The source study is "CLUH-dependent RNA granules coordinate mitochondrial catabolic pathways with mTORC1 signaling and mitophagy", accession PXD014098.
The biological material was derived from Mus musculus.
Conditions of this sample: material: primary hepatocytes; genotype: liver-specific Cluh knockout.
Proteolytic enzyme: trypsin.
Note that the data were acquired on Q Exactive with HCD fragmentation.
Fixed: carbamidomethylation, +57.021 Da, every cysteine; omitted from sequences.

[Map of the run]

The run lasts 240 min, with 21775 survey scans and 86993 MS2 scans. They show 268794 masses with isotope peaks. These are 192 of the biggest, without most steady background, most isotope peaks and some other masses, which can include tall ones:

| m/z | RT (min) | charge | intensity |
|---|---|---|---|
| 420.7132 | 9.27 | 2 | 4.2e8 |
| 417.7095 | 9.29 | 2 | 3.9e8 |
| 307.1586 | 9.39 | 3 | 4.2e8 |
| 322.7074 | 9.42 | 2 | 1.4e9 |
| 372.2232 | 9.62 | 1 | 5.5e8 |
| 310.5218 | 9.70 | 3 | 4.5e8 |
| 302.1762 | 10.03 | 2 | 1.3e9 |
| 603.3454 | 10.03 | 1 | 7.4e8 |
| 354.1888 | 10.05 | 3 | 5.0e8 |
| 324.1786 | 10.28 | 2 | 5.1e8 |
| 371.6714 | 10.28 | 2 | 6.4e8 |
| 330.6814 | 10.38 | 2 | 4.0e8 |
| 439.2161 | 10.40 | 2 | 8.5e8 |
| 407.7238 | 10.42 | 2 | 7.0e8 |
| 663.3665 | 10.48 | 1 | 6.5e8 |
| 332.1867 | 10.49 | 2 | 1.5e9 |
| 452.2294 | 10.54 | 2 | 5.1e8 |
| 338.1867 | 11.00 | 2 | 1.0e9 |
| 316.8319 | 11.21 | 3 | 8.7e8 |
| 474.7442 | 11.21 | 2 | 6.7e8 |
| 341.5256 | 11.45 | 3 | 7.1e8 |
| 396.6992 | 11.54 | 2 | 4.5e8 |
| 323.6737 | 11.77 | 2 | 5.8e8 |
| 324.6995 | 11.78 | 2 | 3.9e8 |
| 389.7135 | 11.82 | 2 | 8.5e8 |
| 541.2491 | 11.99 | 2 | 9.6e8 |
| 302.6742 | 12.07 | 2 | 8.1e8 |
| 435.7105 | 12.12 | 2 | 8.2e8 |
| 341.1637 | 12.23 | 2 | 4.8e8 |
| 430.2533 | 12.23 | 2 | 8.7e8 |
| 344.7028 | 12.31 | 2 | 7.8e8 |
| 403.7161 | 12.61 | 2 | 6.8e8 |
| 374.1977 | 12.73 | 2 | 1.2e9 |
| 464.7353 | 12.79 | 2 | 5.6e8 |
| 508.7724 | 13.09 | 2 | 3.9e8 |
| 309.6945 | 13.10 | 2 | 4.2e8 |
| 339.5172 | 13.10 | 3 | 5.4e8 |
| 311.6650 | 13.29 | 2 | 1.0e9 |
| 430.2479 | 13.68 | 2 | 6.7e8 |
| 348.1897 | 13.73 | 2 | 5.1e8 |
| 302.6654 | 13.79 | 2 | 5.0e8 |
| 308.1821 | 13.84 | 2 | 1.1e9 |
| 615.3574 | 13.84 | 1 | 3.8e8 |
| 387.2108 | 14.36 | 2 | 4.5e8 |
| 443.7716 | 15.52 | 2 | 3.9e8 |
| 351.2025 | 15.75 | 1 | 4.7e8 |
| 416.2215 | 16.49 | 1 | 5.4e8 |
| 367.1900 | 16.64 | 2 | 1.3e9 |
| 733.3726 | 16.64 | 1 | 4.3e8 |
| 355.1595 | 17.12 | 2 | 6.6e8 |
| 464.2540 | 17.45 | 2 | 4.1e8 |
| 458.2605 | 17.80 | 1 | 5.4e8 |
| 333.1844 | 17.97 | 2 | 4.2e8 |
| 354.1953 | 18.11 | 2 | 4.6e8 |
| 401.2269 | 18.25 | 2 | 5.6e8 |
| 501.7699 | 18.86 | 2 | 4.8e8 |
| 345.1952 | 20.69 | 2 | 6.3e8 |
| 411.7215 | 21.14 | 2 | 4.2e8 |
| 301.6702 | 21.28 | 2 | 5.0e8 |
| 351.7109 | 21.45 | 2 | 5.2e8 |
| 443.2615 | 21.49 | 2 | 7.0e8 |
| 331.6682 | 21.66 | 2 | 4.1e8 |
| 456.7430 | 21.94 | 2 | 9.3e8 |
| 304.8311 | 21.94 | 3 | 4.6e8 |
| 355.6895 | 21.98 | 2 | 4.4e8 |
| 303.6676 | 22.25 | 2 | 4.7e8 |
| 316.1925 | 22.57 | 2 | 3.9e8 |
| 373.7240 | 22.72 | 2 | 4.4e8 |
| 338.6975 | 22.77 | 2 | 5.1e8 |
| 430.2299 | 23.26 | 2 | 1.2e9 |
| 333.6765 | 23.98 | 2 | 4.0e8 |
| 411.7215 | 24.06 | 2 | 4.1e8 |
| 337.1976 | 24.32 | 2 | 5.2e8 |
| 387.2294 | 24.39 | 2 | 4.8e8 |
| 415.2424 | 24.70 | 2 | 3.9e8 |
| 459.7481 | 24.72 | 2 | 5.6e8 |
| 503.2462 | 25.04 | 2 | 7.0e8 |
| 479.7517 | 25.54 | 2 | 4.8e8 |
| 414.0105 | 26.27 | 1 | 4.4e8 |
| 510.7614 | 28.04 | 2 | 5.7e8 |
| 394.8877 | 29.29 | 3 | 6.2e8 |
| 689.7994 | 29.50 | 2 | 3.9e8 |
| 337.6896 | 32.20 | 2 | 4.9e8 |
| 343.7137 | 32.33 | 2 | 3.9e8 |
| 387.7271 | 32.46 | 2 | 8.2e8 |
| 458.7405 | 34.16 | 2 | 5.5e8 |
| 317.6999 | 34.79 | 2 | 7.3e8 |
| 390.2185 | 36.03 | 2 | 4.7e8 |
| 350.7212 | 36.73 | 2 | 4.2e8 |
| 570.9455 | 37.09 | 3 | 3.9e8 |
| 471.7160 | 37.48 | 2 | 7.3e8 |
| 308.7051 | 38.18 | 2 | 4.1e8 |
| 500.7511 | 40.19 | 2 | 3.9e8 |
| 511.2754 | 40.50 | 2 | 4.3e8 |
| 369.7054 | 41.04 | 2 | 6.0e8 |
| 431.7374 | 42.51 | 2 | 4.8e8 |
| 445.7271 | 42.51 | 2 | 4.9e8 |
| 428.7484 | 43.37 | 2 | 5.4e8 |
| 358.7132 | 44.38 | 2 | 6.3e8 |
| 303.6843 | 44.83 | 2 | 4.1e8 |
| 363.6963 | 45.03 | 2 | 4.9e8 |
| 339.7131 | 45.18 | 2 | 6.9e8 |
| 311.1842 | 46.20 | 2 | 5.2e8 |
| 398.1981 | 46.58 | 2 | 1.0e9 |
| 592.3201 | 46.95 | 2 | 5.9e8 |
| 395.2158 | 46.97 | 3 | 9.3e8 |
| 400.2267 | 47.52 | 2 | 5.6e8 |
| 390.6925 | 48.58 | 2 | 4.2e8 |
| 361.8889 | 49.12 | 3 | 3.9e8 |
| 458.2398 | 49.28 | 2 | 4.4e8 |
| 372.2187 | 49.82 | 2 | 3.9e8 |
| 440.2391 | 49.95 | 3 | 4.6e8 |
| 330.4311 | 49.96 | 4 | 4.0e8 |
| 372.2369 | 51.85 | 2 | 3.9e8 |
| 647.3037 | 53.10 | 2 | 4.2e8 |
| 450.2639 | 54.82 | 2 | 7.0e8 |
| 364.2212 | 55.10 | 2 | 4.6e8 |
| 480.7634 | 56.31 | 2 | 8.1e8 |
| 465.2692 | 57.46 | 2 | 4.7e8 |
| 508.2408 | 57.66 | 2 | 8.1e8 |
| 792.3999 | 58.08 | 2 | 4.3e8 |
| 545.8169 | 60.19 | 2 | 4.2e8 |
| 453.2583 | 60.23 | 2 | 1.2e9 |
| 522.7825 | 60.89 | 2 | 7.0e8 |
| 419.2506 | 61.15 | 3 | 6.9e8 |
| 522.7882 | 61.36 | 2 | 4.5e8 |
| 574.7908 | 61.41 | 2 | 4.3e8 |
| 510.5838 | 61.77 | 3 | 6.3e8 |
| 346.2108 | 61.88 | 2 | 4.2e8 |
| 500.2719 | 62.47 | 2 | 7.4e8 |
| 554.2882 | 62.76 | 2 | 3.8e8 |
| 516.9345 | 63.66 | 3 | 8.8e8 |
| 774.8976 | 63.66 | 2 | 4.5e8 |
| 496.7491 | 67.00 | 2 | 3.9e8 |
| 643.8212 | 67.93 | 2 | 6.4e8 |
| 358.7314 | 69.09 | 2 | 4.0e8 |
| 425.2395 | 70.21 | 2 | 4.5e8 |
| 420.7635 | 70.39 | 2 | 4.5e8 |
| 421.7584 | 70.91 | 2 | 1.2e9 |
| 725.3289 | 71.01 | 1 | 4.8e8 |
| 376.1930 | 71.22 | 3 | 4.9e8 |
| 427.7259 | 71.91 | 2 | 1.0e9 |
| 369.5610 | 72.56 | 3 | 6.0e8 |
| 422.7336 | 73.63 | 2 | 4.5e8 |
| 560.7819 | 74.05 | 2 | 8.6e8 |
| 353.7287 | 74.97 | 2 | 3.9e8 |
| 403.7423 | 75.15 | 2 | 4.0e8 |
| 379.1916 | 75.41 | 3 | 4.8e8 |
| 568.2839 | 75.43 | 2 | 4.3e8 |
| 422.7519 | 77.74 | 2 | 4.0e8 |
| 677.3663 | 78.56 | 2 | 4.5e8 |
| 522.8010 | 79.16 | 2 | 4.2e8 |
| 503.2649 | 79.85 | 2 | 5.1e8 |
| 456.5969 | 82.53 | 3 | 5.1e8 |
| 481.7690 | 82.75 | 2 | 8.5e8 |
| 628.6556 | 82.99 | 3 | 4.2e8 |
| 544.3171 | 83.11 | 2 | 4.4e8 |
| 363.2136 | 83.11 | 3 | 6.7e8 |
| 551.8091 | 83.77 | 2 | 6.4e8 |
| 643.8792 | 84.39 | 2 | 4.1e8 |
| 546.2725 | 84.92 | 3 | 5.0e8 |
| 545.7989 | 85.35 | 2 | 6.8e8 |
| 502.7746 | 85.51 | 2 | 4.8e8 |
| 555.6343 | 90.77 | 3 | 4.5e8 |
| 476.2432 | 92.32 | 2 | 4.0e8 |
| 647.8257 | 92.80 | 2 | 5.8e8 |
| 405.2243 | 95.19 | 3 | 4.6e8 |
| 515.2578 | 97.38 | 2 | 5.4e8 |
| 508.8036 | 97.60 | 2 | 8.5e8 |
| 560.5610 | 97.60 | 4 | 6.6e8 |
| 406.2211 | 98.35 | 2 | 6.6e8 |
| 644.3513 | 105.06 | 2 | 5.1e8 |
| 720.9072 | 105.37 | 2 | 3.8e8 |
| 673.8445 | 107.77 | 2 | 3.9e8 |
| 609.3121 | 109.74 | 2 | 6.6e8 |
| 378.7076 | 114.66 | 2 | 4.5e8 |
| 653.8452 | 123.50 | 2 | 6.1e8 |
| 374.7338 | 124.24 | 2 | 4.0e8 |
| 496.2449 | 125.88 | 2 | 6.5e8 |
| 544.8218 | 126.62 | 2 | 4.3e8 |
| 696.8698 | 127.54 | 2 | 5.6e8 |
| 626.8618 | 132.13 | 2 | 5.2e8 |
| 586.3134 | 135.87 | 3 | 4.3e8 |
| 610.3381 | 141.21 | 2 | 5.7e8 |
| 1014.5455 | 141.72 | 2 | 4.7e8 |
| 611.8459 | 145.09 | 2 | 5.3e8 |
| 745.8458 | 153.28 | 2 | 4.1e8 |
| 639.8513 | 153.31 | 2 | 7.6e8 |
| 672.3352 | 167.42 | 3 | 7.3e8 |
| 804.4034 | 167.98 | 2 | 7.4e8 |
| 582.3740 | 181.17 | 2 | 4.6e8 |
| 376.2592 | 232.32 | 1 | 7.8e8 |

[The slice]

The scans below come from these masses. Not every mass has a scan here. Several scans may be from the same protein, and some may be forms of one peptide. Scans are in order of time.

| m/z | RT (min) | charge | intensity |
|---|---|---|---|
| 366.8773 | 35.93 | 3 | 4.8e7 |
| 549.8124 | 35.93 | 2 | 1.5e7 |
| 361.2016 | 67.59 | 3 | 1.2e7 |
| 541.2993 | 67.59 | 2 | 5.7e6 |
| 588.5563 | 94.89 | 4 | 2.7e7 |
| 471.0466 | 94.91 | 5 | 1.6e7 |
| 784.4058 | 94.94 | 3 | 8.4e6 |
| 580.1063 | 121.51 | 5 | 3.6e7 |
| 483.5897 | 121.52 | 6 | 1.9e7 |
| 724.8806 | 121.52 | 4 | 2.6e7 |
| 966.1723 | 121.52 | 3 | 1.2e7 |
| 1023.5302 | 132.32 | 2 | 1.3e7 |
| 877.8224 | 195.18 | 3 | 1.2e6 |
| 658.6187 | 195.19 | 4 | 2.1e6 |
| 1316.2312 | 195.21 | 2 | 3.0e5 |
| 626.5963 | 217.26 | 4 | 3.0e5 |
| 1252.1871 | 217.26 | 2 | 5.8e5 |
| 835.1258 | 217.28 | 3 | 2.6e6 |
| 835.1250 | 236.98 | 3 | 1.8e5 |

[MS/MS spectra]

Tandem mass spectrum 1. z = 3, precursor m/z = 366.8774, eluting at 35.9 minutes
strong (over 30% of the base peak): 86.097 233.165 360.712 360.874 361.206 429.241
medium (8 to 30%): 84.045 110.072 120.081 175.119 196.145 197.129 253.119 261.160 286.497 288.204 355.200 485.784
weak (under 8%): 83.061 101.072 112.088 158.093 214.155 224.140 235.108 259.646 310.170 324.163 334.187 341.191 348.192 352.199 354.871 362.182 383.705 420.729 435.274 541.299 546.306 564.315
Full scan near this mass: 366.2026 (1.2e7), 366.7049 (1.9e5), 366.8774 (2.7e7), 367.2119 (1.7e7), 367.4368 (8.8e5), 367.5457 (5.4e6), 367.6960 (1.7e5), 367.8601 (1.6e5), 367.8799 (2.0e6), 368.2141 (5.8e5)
Ranked matches:
- QLHREFLR - 0.99
Peak identities: 361.206 precursor-NH3+++; 360.874 precursor-H2O+++; 233.165 int(FL-CO); 429.241 y6++; 86.097 Imm-L/I; 360.712 y5++; 120.081 Imm-F; 261.160 int(FL); 286.497 y6+++; 110.072 Imm-H; 175.119 y1; 485.784 y7++; 84.045 Imm-E-H2O; 288.204 y2; 564.315 y4; 420.729 y6-NH3++; 435.274 y3; 112.088 Imm-R-NH3; 362.182 b3-NH3; 214.155 a2; 259.646 b4-NH3++; 352.199 y5-NH3++; 224.140 b2-H2O; 101.072 a1; 546.306 y4-H2O; 158.093 y1-NH3

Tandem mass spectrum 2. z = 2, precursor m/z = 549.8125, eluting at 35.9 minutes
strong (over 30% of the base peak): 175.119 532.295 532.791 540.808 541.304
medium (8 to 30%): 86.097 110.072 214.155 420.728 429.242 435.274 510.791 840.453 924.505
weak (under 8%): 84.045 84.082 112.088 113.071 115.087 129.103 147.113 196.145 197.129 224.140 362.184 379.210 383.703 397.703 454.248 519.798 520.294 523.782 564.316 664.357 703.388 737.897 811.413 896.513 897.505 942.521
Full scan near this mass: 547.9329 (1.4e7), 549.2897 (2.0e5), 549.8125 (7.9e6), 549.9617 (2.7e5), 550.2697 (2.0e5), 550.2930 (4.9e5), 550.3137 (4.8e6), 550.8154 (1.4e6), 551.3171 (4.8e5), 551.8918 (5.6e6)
The same neutral mass as scan 1, in a different charge state and at about the same time. Recurring here: scan 1's y1, y3, y4 and y6++.
Ranked matches:
- QLHREFLR - 0.99
Peak identities: 541.304 precursor-NH3++; 540.808 precursor-H2O++; 175.119 y1; 924.505 b7; 420.728 y6-NH3++; 840.453 y6-NH3; 435.274 y3; 214.155 a2; 86.097 Imm-L/I; 429.242 y6++; 110.072 Imm-H; 703.388 y5-NH3; 664.357 b5; 564.316 y4; 224.140 b2-H2O; 84.045 Imm-E-H2O; 896.513 a7; 112.088 Imm-R-NH3; 362.184 b3-NH3; 379.210 b3; 397.703 b6-NH3++; 454.248 b7-NH3++

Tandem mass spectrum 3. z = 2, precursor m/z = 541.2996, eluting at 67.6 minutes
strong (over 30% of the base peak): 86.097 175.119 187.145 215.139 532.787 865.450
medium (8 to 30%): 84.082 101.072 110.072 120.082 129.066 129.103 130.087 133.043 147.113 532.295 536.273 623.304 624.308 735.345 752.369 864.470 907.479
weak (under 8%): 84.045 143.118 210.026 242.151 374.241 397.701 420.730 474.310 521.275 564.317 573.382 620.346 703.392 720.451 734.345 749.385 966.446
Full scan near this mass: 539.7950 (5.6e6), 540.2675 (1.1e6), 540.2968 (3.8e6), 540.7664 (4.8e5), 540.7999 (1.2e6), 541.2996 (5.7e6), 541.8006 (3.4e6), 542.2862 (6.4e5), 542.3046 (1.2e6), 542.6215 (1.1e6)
Against scan 2, the neutral mass is about 17.03 Da lighter. The peaks in common include that scan's y1 and y4. Moved by the same mass: that scan's b7 to 907.479.
Ranked matches:
- [-17.0265]-QLHREFLR - 0.90
Peak identities: 86.097 Imm-L/I; 532.787 precursor-NH3++; 175.119 y1; 101.072 Imm-Q; 120.082 Imm-F; 110.072 Imm-H; 907.479 b7; 532.295 precursor-H2O++; 420.730 y6-NH3++; 84.045 a1; 397.701 b6++; 703.392 y5-NH3; 564.317 y4

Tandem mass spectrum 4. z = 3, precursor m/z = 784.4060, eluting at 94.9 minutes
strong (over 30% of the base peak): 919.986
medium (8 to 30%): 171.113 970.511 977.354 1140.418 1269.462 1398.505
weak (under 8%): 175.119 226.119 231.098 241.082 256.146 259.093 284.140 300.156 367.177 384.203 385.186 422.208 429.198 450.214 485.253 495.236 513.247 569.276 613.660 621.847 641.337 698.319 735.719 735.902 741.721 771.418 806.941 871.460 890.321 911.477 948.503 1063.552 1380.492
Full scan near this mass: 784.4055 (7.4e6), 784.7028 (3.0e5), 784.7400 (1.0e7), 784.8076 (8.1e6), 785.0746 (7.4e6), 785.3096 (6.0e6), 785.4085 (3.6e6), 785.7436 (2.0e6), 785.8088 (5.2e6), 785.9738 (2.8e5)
Ranked matches:
- AGPWTPEAAVEHPEAVRQLHR - 0.90
Peak identities: 919.986 y16++; 970.511 y17++; 171.113 int(AV); 495.236 b5-H2O; 284.140 int(PW); 256.146 int(PW-CO); 1063.552 y18++; 806.941 y14++; 367.177 int(PWT-H2O); 911.477 y16-NH3++; 621.847 y10++; 513.247 b5; 385.186 int(PWT); 871.460 y15++; 175.119 y1; 300.156 int(AVE); 771.418 y13++; 485.253 a5; 741.721 y19+++; 226.119 b3; 735.902 y12++

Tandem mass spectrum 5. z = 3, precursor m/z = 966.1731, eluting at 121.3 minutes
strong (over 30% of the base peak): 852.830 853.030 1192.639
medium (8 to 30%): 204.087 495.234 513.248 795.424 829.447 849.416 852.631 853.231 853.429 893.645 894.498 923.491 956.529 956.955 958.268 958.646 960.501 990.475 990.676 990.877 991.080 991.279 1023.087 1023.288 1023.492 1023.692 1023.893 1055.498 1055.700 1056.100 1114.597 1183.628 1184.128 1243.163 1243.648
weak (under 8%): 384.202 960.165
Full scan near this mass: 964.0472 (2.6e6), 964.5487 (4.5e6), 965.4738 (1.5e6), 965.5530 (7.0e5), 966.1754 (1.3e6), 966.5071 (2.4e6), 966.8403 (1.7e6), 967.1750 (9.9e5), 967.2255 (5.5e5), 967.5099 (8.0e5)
Relative to scan 4, the neutral mass is about 545.30 Da heavier. Recurring here: scan 4's b5. Shifted by that mass, divided by the ion's charge: that scan's y10++ to 894.498 (y14++ here), y16++ to 1192.639 (y20++ here), y17++ to 1243.163 (y21++ here).
Ranked matches:
- AGPWTPEAAVEHPEAVRQLHREFLR - 0.60
- anything else - 0.40
Peak identities: 1192.639 y20++; 1243.163 y21++; 960.501 precursor-NH3+++; 495.234 b5-H2O; 1184.128 y20-NH3++; 513.248 b5; 894.498 y14++; 1183.628 y20-H2O++; 960.165 precursor-H2O+++

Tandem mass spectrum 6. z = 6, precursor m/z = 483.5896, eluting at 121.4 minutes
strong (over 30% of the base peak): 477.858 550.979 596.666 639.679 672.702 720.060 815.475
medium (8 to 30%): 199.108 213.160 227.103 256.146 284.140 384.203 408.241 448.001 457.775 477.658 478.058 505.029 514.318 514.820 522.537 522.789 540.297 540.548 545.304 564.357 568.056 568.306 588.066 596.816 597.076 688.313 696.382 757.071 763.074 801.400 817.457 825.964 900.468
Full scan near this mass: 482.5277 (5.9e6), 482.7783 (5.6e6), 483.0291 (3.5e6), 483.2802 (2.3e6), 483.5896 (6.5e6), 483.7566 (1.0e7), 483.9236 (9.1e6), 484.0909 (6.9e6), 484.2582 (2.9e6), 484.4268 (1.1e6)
Ranked matches:
- AGPWTPEAAVEHPEAVRQLHREFLR - 0.90
Peak identities: 550.979 y13+++; 596.666 y14+++; 639.679 y15+++; 720.060 y18+++; 672.702 y16+++; 696.382 y17+++; 817.457 y13-NH3++; 763.074 y19+++; 825.964 y13++; 199.108 int(TP); 227.103 int(PE); 256.146 int(PW-CO); 284.140 int(PW)
Apparently also in the isolation window: KSDIDEIVLVGGSTRIPK (4+), giving 688.313 b6; 801.400 b7; 815.475 y8; 900.468 b8

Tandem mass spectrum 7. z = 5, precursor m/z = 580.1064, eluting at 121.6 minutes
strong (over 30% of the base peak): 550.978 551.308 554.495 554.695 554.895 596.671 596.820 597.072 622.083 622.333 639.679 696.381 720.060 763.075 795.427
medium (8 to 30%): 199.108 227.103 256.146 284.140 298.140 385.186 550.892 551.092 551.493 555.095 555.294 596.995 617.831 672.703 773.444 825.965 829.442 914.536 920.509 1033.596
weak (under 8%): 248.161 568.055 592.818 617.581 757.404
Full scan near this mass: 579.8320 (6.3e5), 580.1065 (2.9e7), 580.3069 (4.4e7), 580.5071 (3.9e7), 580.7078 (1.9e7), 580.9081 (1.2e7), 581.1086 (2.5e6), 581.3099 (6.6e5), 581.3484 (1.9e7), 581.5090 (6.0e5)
The same neutral mass as scan 6, in a different charge state and at about the same time. Shared peaks include scan 6's y13++, y13+++, y14+++, y15+++, y16+++, y17+++, y18+++ and y19+++.
Ranked matches:
- AGPWTPEAAVEHPEAVRQLHREFLR - 0.90
Peak identities: 720.060 y18+++; 554.695 y23^5 iso1; 795.427 y20+++; 763.075 y19+++; 551.308 y13+++ iso1; 554.495 y23^5; 639.679 y15+++; 550.978 y13+++; 696.381 y17+++; 554.895 y23^5 iso2; 596.671 y14+++; 672.703 y16+++; 555.095 y23^5 iso3; 825.965 y13++; 385.186 int(PWT); 298.140 int(PEA)

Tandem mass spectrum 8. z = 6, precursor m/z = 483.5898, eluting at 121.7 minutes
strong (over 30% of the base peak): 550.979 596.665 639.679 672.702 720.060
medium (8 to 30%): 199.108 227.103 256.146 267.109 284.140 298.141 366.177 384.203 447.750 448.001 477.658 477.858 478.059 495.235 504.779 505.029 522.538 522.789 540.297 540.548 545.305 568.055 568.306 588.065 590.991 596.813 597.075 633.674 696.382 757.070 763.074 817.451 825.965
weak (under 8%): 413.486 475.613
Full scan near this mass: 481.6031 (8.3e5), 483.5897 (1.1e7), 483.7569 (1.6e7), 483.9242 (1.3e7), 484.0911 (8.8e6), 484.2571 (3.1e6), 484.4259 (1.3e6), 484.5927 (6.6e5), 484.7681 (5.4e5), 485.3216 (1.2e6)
Same neutral mass as scan 7, in a different charge state and at about the same time. The peaks in common include scan 7's y13++, y13+++, y14+++, y15+++, y16+++, y17+++, y18+++ and y19+++.
Ranked matches:
- AGPWTPEAAVEHPEAVRQLHREFLR - 0.90
Peak identities: 550.979 y13+++; 639.679 y15+++; 596.665 y14+++; 720.060 y18+++; 672.702 y16+++; 696.382 y17+++; 199.108 int(TP); 825.965 y13++; 227.103 int(PE); 763.074 y19+++; 817.451 y13-NH3++; 256.146 int(PW-CO); 284.140 int(PW); 495.235 b5-H2O; 267.109 int(EH); 298.141 int(PEA); 366.177 int(VEH); 475.613 y11+++

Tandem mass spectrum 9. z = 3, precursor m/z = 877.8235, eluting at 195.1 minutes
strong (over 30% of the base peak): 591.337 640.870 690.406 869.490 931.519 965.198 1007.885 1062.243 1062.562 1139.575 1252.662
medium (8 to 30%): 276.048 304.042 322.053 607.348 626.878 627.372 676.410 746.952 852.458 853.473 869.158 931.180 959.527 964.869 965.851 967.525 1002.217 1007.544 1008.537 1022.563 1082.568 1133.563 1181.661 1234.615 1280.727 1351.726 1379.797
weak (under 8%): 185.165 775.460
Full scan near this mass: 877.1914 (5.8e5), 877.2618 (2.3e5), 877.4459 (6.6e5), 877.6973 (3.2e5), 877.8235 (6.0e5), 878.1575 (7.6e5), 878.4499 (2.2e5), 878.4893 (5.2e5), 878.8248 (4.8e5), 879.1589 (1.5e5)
Ranked matches:
- KGILERLNAGEVVIGDGGFVFALEK - 0.90
Peak identities: 640.870 b12++; 690.406 b13++; 1139.575 y11; 1252.662 y12; 591.337 b11++; 746.952 b14++; 1379.797 b13; 1351.726 y13; 1082.568 y10; 967.525 y9; 1181.661 b11; 1280.727 b12; 607.348 y5; 853.473 y7; 775.460 b15++

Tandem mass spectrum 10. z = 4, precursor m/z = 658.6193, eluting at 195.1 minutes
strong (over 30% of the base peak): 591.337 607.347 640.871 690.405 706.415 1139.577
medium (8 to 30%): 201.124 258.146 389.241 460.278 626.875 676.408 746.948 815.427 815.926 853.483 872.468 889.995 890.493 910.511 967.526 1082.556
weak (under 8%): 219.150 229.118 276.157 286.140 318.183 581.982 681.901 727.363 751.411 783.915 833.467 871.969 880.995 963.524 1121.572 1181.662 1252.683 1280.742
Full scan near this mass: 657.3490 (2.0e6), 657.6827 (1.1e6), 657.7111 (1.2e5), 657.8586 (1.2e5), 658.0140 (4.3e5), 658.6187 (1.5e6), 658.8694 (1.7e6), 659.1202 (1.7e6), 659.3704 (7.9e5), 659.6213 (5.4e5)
The same neutral mass as scan 9, at another charge and at about the same time. Shared peaks include that scan's b12++, b13++, b14++, y5, y7, y9, y10 and y11.
Ranked matches:
- KGILERLNAGEVVIGDGGFVFALEK - 0.99
Peak identities: 640.871 b12++; 690.405 b13++; 591.337 b11++; 607.347 y5; 706.415 y6; 1139.577 y11; 890.493 b18++ iso1; 967.526 y9; 460.278 y4; 201.124 int(EV-CO); 853.483 y7; 889.995 b18++; 1082.556 y10; 746.948 b14++; 910.511 y8; 389.241 y3; 258.146 y2-H2O; 276.157 y2; 963.524 b19++; 1181.662 b11; 1280.742 b12; 229.118 int(EV); 286.140 int(GEV); 1121.572 y11-H2O; 880.995 b18-H2O++; 318.183 int(VFA)

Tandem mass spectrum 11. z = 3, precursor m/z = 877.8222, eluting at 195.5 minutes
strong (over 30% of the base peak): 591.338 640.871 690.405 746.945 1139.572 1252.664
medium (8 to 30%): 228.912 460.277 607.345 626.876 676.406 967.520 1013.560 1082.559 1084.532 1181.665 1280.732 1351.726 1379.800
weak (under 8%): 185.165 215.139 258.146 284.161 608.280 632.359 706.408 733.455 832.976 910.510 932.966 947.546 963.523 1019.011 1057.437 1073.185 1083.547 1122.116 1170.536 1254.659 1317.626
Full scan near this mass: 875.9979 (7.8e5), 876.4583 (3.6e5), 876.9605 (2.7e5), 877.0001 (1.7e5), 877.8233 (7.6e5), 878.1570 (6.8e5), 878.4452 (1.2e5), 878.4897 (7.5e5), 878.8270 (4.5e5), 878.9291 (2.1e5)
The same neutral mass as scan 10, in a different charge state and at about the same time. The peaks in common include scan 10's b19++, y4, y5, y6, y8, y9, y10 and y11.
Ranked matches:
- KGILERLNAGEVVIGDGGFVFALEK - 0.90
Peak identities: 640.871 b12++; 690.405 b13++; 1139.572 y11; 1252.664 y12; 591.338 b11++; 746.945 b14++; 967.520 y9; 1351.726 y13; 1082.559 y10; 1379.800 b13; 607.345 y5; 460.277 y4; 1280.732 b12; 1181.665 b11; 258.146 y2-H2O; 832.976 b16++; 632.359 b12-NH3++; 963.523 b19++; 1122.116 b22++; 910.510 y8; 706.408 y6

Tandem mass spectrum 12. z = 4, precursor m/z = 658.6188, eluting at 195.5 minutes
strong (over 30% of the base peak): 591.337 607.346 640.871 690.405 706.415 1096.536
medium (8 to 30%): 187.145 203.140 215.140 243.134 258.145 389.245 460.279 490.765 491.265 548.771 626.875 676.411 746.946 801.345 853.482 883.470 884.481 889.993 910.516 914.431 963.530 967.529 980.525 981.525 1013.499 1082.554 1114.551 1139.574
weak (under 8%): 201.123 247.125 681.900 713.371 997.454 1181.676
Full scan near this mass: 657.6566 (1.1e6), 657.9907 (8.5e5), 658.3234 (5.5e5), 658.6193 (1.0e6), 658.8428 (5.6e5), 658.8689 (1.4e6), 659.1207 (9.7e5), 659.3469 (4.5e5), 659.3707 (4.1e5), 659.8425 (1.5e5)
The same neutral mass as scan 11, in a different charge state and at about the same time. Shared peaks include that scan's b14++, b19++, y4, y5, y6, y9, y10 and y11.
Ranked matches:
- KGILERLNAGEVVIGDGGFVFALEK - 0.99
Peak identities: 690.405 b13++; 640.871 b12++; 591.337 b11++; 607.346 y5; 706.415 y6; 1139.574 y11; 889.993 b18++; 967.529 y9; 460.279 y4; 215.140 int(LE-CO); 853.482 y7; 746.946 b14++; 1082.554 y10; 963.530 b19++; 258.145 y2-H2O; 389.245 y3; 243.134 int(LE); 1181.676 b11

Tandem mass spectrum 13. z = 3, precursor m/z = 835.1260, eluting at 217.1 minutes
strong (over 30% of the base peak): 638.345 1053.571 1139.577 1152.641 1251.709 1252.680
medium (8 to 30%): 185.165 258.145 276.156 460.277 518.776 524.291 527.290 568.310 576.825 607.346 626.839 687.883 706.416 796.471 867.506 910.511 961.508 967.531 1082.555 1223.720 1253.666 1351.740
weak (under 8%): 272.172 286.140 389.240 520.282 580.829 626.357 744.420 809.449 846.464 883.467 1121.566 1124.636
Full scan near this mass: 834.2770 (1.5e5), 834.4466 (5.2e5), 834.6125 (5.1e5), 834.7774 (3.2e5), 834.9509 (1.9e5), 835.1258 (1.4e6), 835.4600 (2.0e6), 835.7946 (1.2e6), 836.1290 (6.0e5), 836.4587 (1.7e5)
Against scan 11, this peptide measures about 128.09 Da lighter. Shared peaks include scan 11's y4, y5, y6, y8, y9, y10, y11 and y13. Moved by the same mass, divided by the ion's charge: scan 11's b11 to 1053.571 (b10 here), b11++ to 527.290 (b10++ here), b12 to 1152.641 (b11 here), b12++ to 576.825 (b11++ here), b13 to 1251.709 (b12 here).
Ranked matches:
- GILERLNAGEVVIGDGGFVFALEK - 0.99
Peak identities: 1139.577 y11; 1053.571 b10; 1152.641 b11; 1251.709 b12; 527.290 b10++; 1082.555 y10; 967.531 y9; 607.346 y5; 576.825 b11++; 706.416 y6; 460.277 y4; 796.471 b7; 1223.720 a12; 910.511 y8; 626.839 y12++; 276.156 y2; 1351.740 y13; 867.506 b8; 518.776 b10-NH3++; 568.310 b11-NH3++; 258.145 y2-H2O; 1121.566 y11-H2O; 389.240 y3; 286.140 int(GEV); 626.357 b12++

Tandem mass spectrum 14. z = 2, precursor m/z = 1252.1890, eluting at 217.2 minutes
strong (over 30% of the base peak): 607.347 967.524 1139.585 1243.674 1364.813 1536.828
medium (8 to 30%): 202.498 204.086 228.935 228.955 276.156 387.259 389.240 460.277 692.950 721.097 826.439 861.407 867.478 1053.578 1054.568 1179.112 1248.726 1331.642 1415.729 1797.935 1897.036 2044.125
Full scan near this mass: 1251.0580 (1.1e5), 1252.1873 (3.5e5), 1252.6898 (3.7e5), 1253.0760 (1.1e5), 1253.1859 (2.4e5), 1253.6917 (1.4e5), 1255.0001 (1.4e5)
The same neutral mass as scan 13, at another charge and at about the same time. The peaks in common include scan 13's b10, y2, y3, y4, y5, y9 and y11.
Ranked matches:
- GILERLNAGEVVIGDGGFVFALEK - 0.90
Peak identities: 967.524 y9; 1364.813 b13; 1536.828 b15; 607.347 y5; 1139.585 y11; 1243.674 precursor-NH3++; 460.277 y4; 1897.036 b19; 389.240 y3; 1053.578 b10; 276.156 y2; 1797.935 b18; 2044.125 b20; 1179.112 b23++

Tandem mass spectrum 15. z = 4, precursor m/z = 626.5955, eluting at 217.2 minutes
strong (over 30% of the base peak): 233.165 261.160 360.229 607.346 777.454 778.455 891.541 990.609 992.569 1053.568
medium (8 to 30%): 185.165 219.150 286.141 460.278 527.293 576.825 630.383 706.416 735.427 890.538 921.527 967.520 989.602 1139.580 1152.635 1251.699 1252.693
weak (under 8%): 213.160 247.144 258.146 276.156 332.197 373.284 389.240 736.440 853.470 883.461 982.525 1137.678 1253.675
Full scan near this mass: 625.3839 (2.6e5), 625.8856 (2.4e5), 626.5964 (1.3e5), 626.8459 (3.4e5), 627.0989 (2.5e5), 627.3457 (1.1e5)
Same neutral mass as scan 13, in a different charge state and at about the same time. Shared peaks include scan 13's b12, y2, y3, y4, y5, y6, y9 and y11.
Ranked matches:
- GILERLNAGEVVIGDGGFVFALEK - 0.90
Peak identities: 778.455 b7-H2O; 607.346 y5; 1053.568 b10; 1152.635 b11; 1139.580 y11; 706.416 y6; 1252.693 b12 iso1; 576.825 b11++; 460.278 y4; 1251.699 b12; 967.520 y9; 527.293 b10++; 286.141 int(GEV); 853.470 y7; 332.197 int(FAL); 258.146 y2-H2O; 276.156 y2; 389.240 y3
Apparently also in the isolation window: LFVLFGAEILK (2+), giving 261.160 b2; 360.229 b3; 373.284 y3; 630.383 y6; 777.454 y7; 890.538 y8; 989.602 y9

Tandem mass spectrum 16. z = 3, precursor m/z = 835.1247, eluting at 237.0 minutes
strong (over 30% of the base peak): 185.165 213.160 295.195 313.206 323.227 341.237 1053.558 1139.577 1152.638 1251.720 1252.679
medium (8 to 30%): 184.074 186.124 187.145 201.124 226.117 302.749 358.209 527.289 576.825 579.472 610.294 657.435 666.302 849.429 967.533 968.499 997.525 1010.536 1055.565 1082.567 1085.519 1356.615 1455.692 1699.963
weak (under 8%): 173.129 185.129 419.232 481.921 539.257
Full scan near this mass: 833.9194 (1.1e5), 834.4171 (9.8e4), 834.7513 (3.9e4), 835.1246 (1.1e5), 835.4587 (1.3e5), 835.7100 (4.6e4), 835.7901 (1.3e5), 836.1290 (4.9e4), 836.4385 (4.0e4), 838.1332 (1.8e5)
The same neutral mass as scan 15, at another charge, but 20 min later. Shared peaks include that scan's b10, b10++, b11, b11++, b12, y9 and y11.
Ranked matches:
- GILERLNAGEVVIGDGGFVFALEK - 0.90
Peak identities: 1139.577 y11; 1152.638 b11; 1053.558 b10; 213.160 int(VI); 1252.679 y12; 185.165 int(VI-CO); 1251.720 b12; 527.289 b10++; 576.825 b11++; 967.533 y9; 1082.567 y10; 185.129 int(AL)

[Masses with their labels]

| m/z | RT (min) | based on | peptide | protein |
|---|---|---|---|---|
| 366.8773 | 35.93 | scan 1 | QLHREFLR | Bhmt |
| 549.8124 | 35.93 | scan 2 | QLHREFLR | Bhmt |
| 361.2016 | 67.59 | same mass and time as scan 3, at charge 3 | [-17.0265]-QLHREFLR | Bhmt |
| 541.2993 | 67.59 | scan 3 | [-17.0265]-QLHREFLR | Bhmt |
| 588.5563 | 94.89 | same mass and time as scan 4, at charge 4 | AGPWTPEAAVEHPEAVRQLHR | Bhmt |
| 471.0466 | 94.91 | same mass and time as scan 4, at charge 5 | AGPWTPEAAVEHPEAVRQLHR | Bhmt |
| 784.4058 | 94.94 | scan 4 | AGPWTPEAAVEHPEAVRQLHR | Bhmt |
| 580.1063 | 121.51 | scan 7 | AGPWTPEAAVEHPEAVRQLHREFLR | Bhmt |
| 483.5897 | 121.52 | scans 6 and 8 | AGPWTPEAAVEHPEAVRQLHREFLR | Bhmt |
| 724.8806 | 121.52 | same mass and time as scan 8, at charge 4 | AGPWTPEAAVEHPEAVRQLHREFLR | Bhmt |
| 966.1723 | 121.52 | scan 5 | AGPWTPEAAVEHPEAVRQLHREFLR (uncertain) | Bhmt, if the peptide is right |
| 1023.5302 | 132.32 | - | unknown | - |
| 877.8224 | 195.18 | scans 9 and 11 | KGILERLNAGEVVIGDGGFVFALEK | Bhmt |
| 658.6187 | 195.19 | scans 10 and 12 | KGILERLNAGEVVIGDGGFVFALEK | Bhmt |
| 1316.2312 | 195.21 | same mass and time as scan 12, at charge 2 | KGILERLNAGEVVIGDGGFVFALEK | Bhmt |
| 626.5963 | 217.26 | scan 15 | GILERLNAGEVVIGDGGFVFALEK | Bhmt |
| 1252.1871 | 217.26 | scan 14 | GILERLNAGEVVIGDGGFVFALEK | Bhmt |
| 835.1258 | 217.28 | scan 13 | GILERLNAGEVVIGDGGFVFALEK | Bhmt |
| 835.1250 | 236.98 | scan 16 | GILERLNAGEVVIGDGGFVFALEK | Bhmt |

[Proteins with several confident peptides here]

- Scans 1, 2, 3, 4, 6, 7, 8, 9, 10, 11, 12, 13, 14, 15 and 16: 5 peptides of Betaine--homocysteine S-methyltransferase 1 (Bhmt, O35490). These scans cover residues 11-35 and 41-65 of its 407 residues. Scan 5 may belong here too.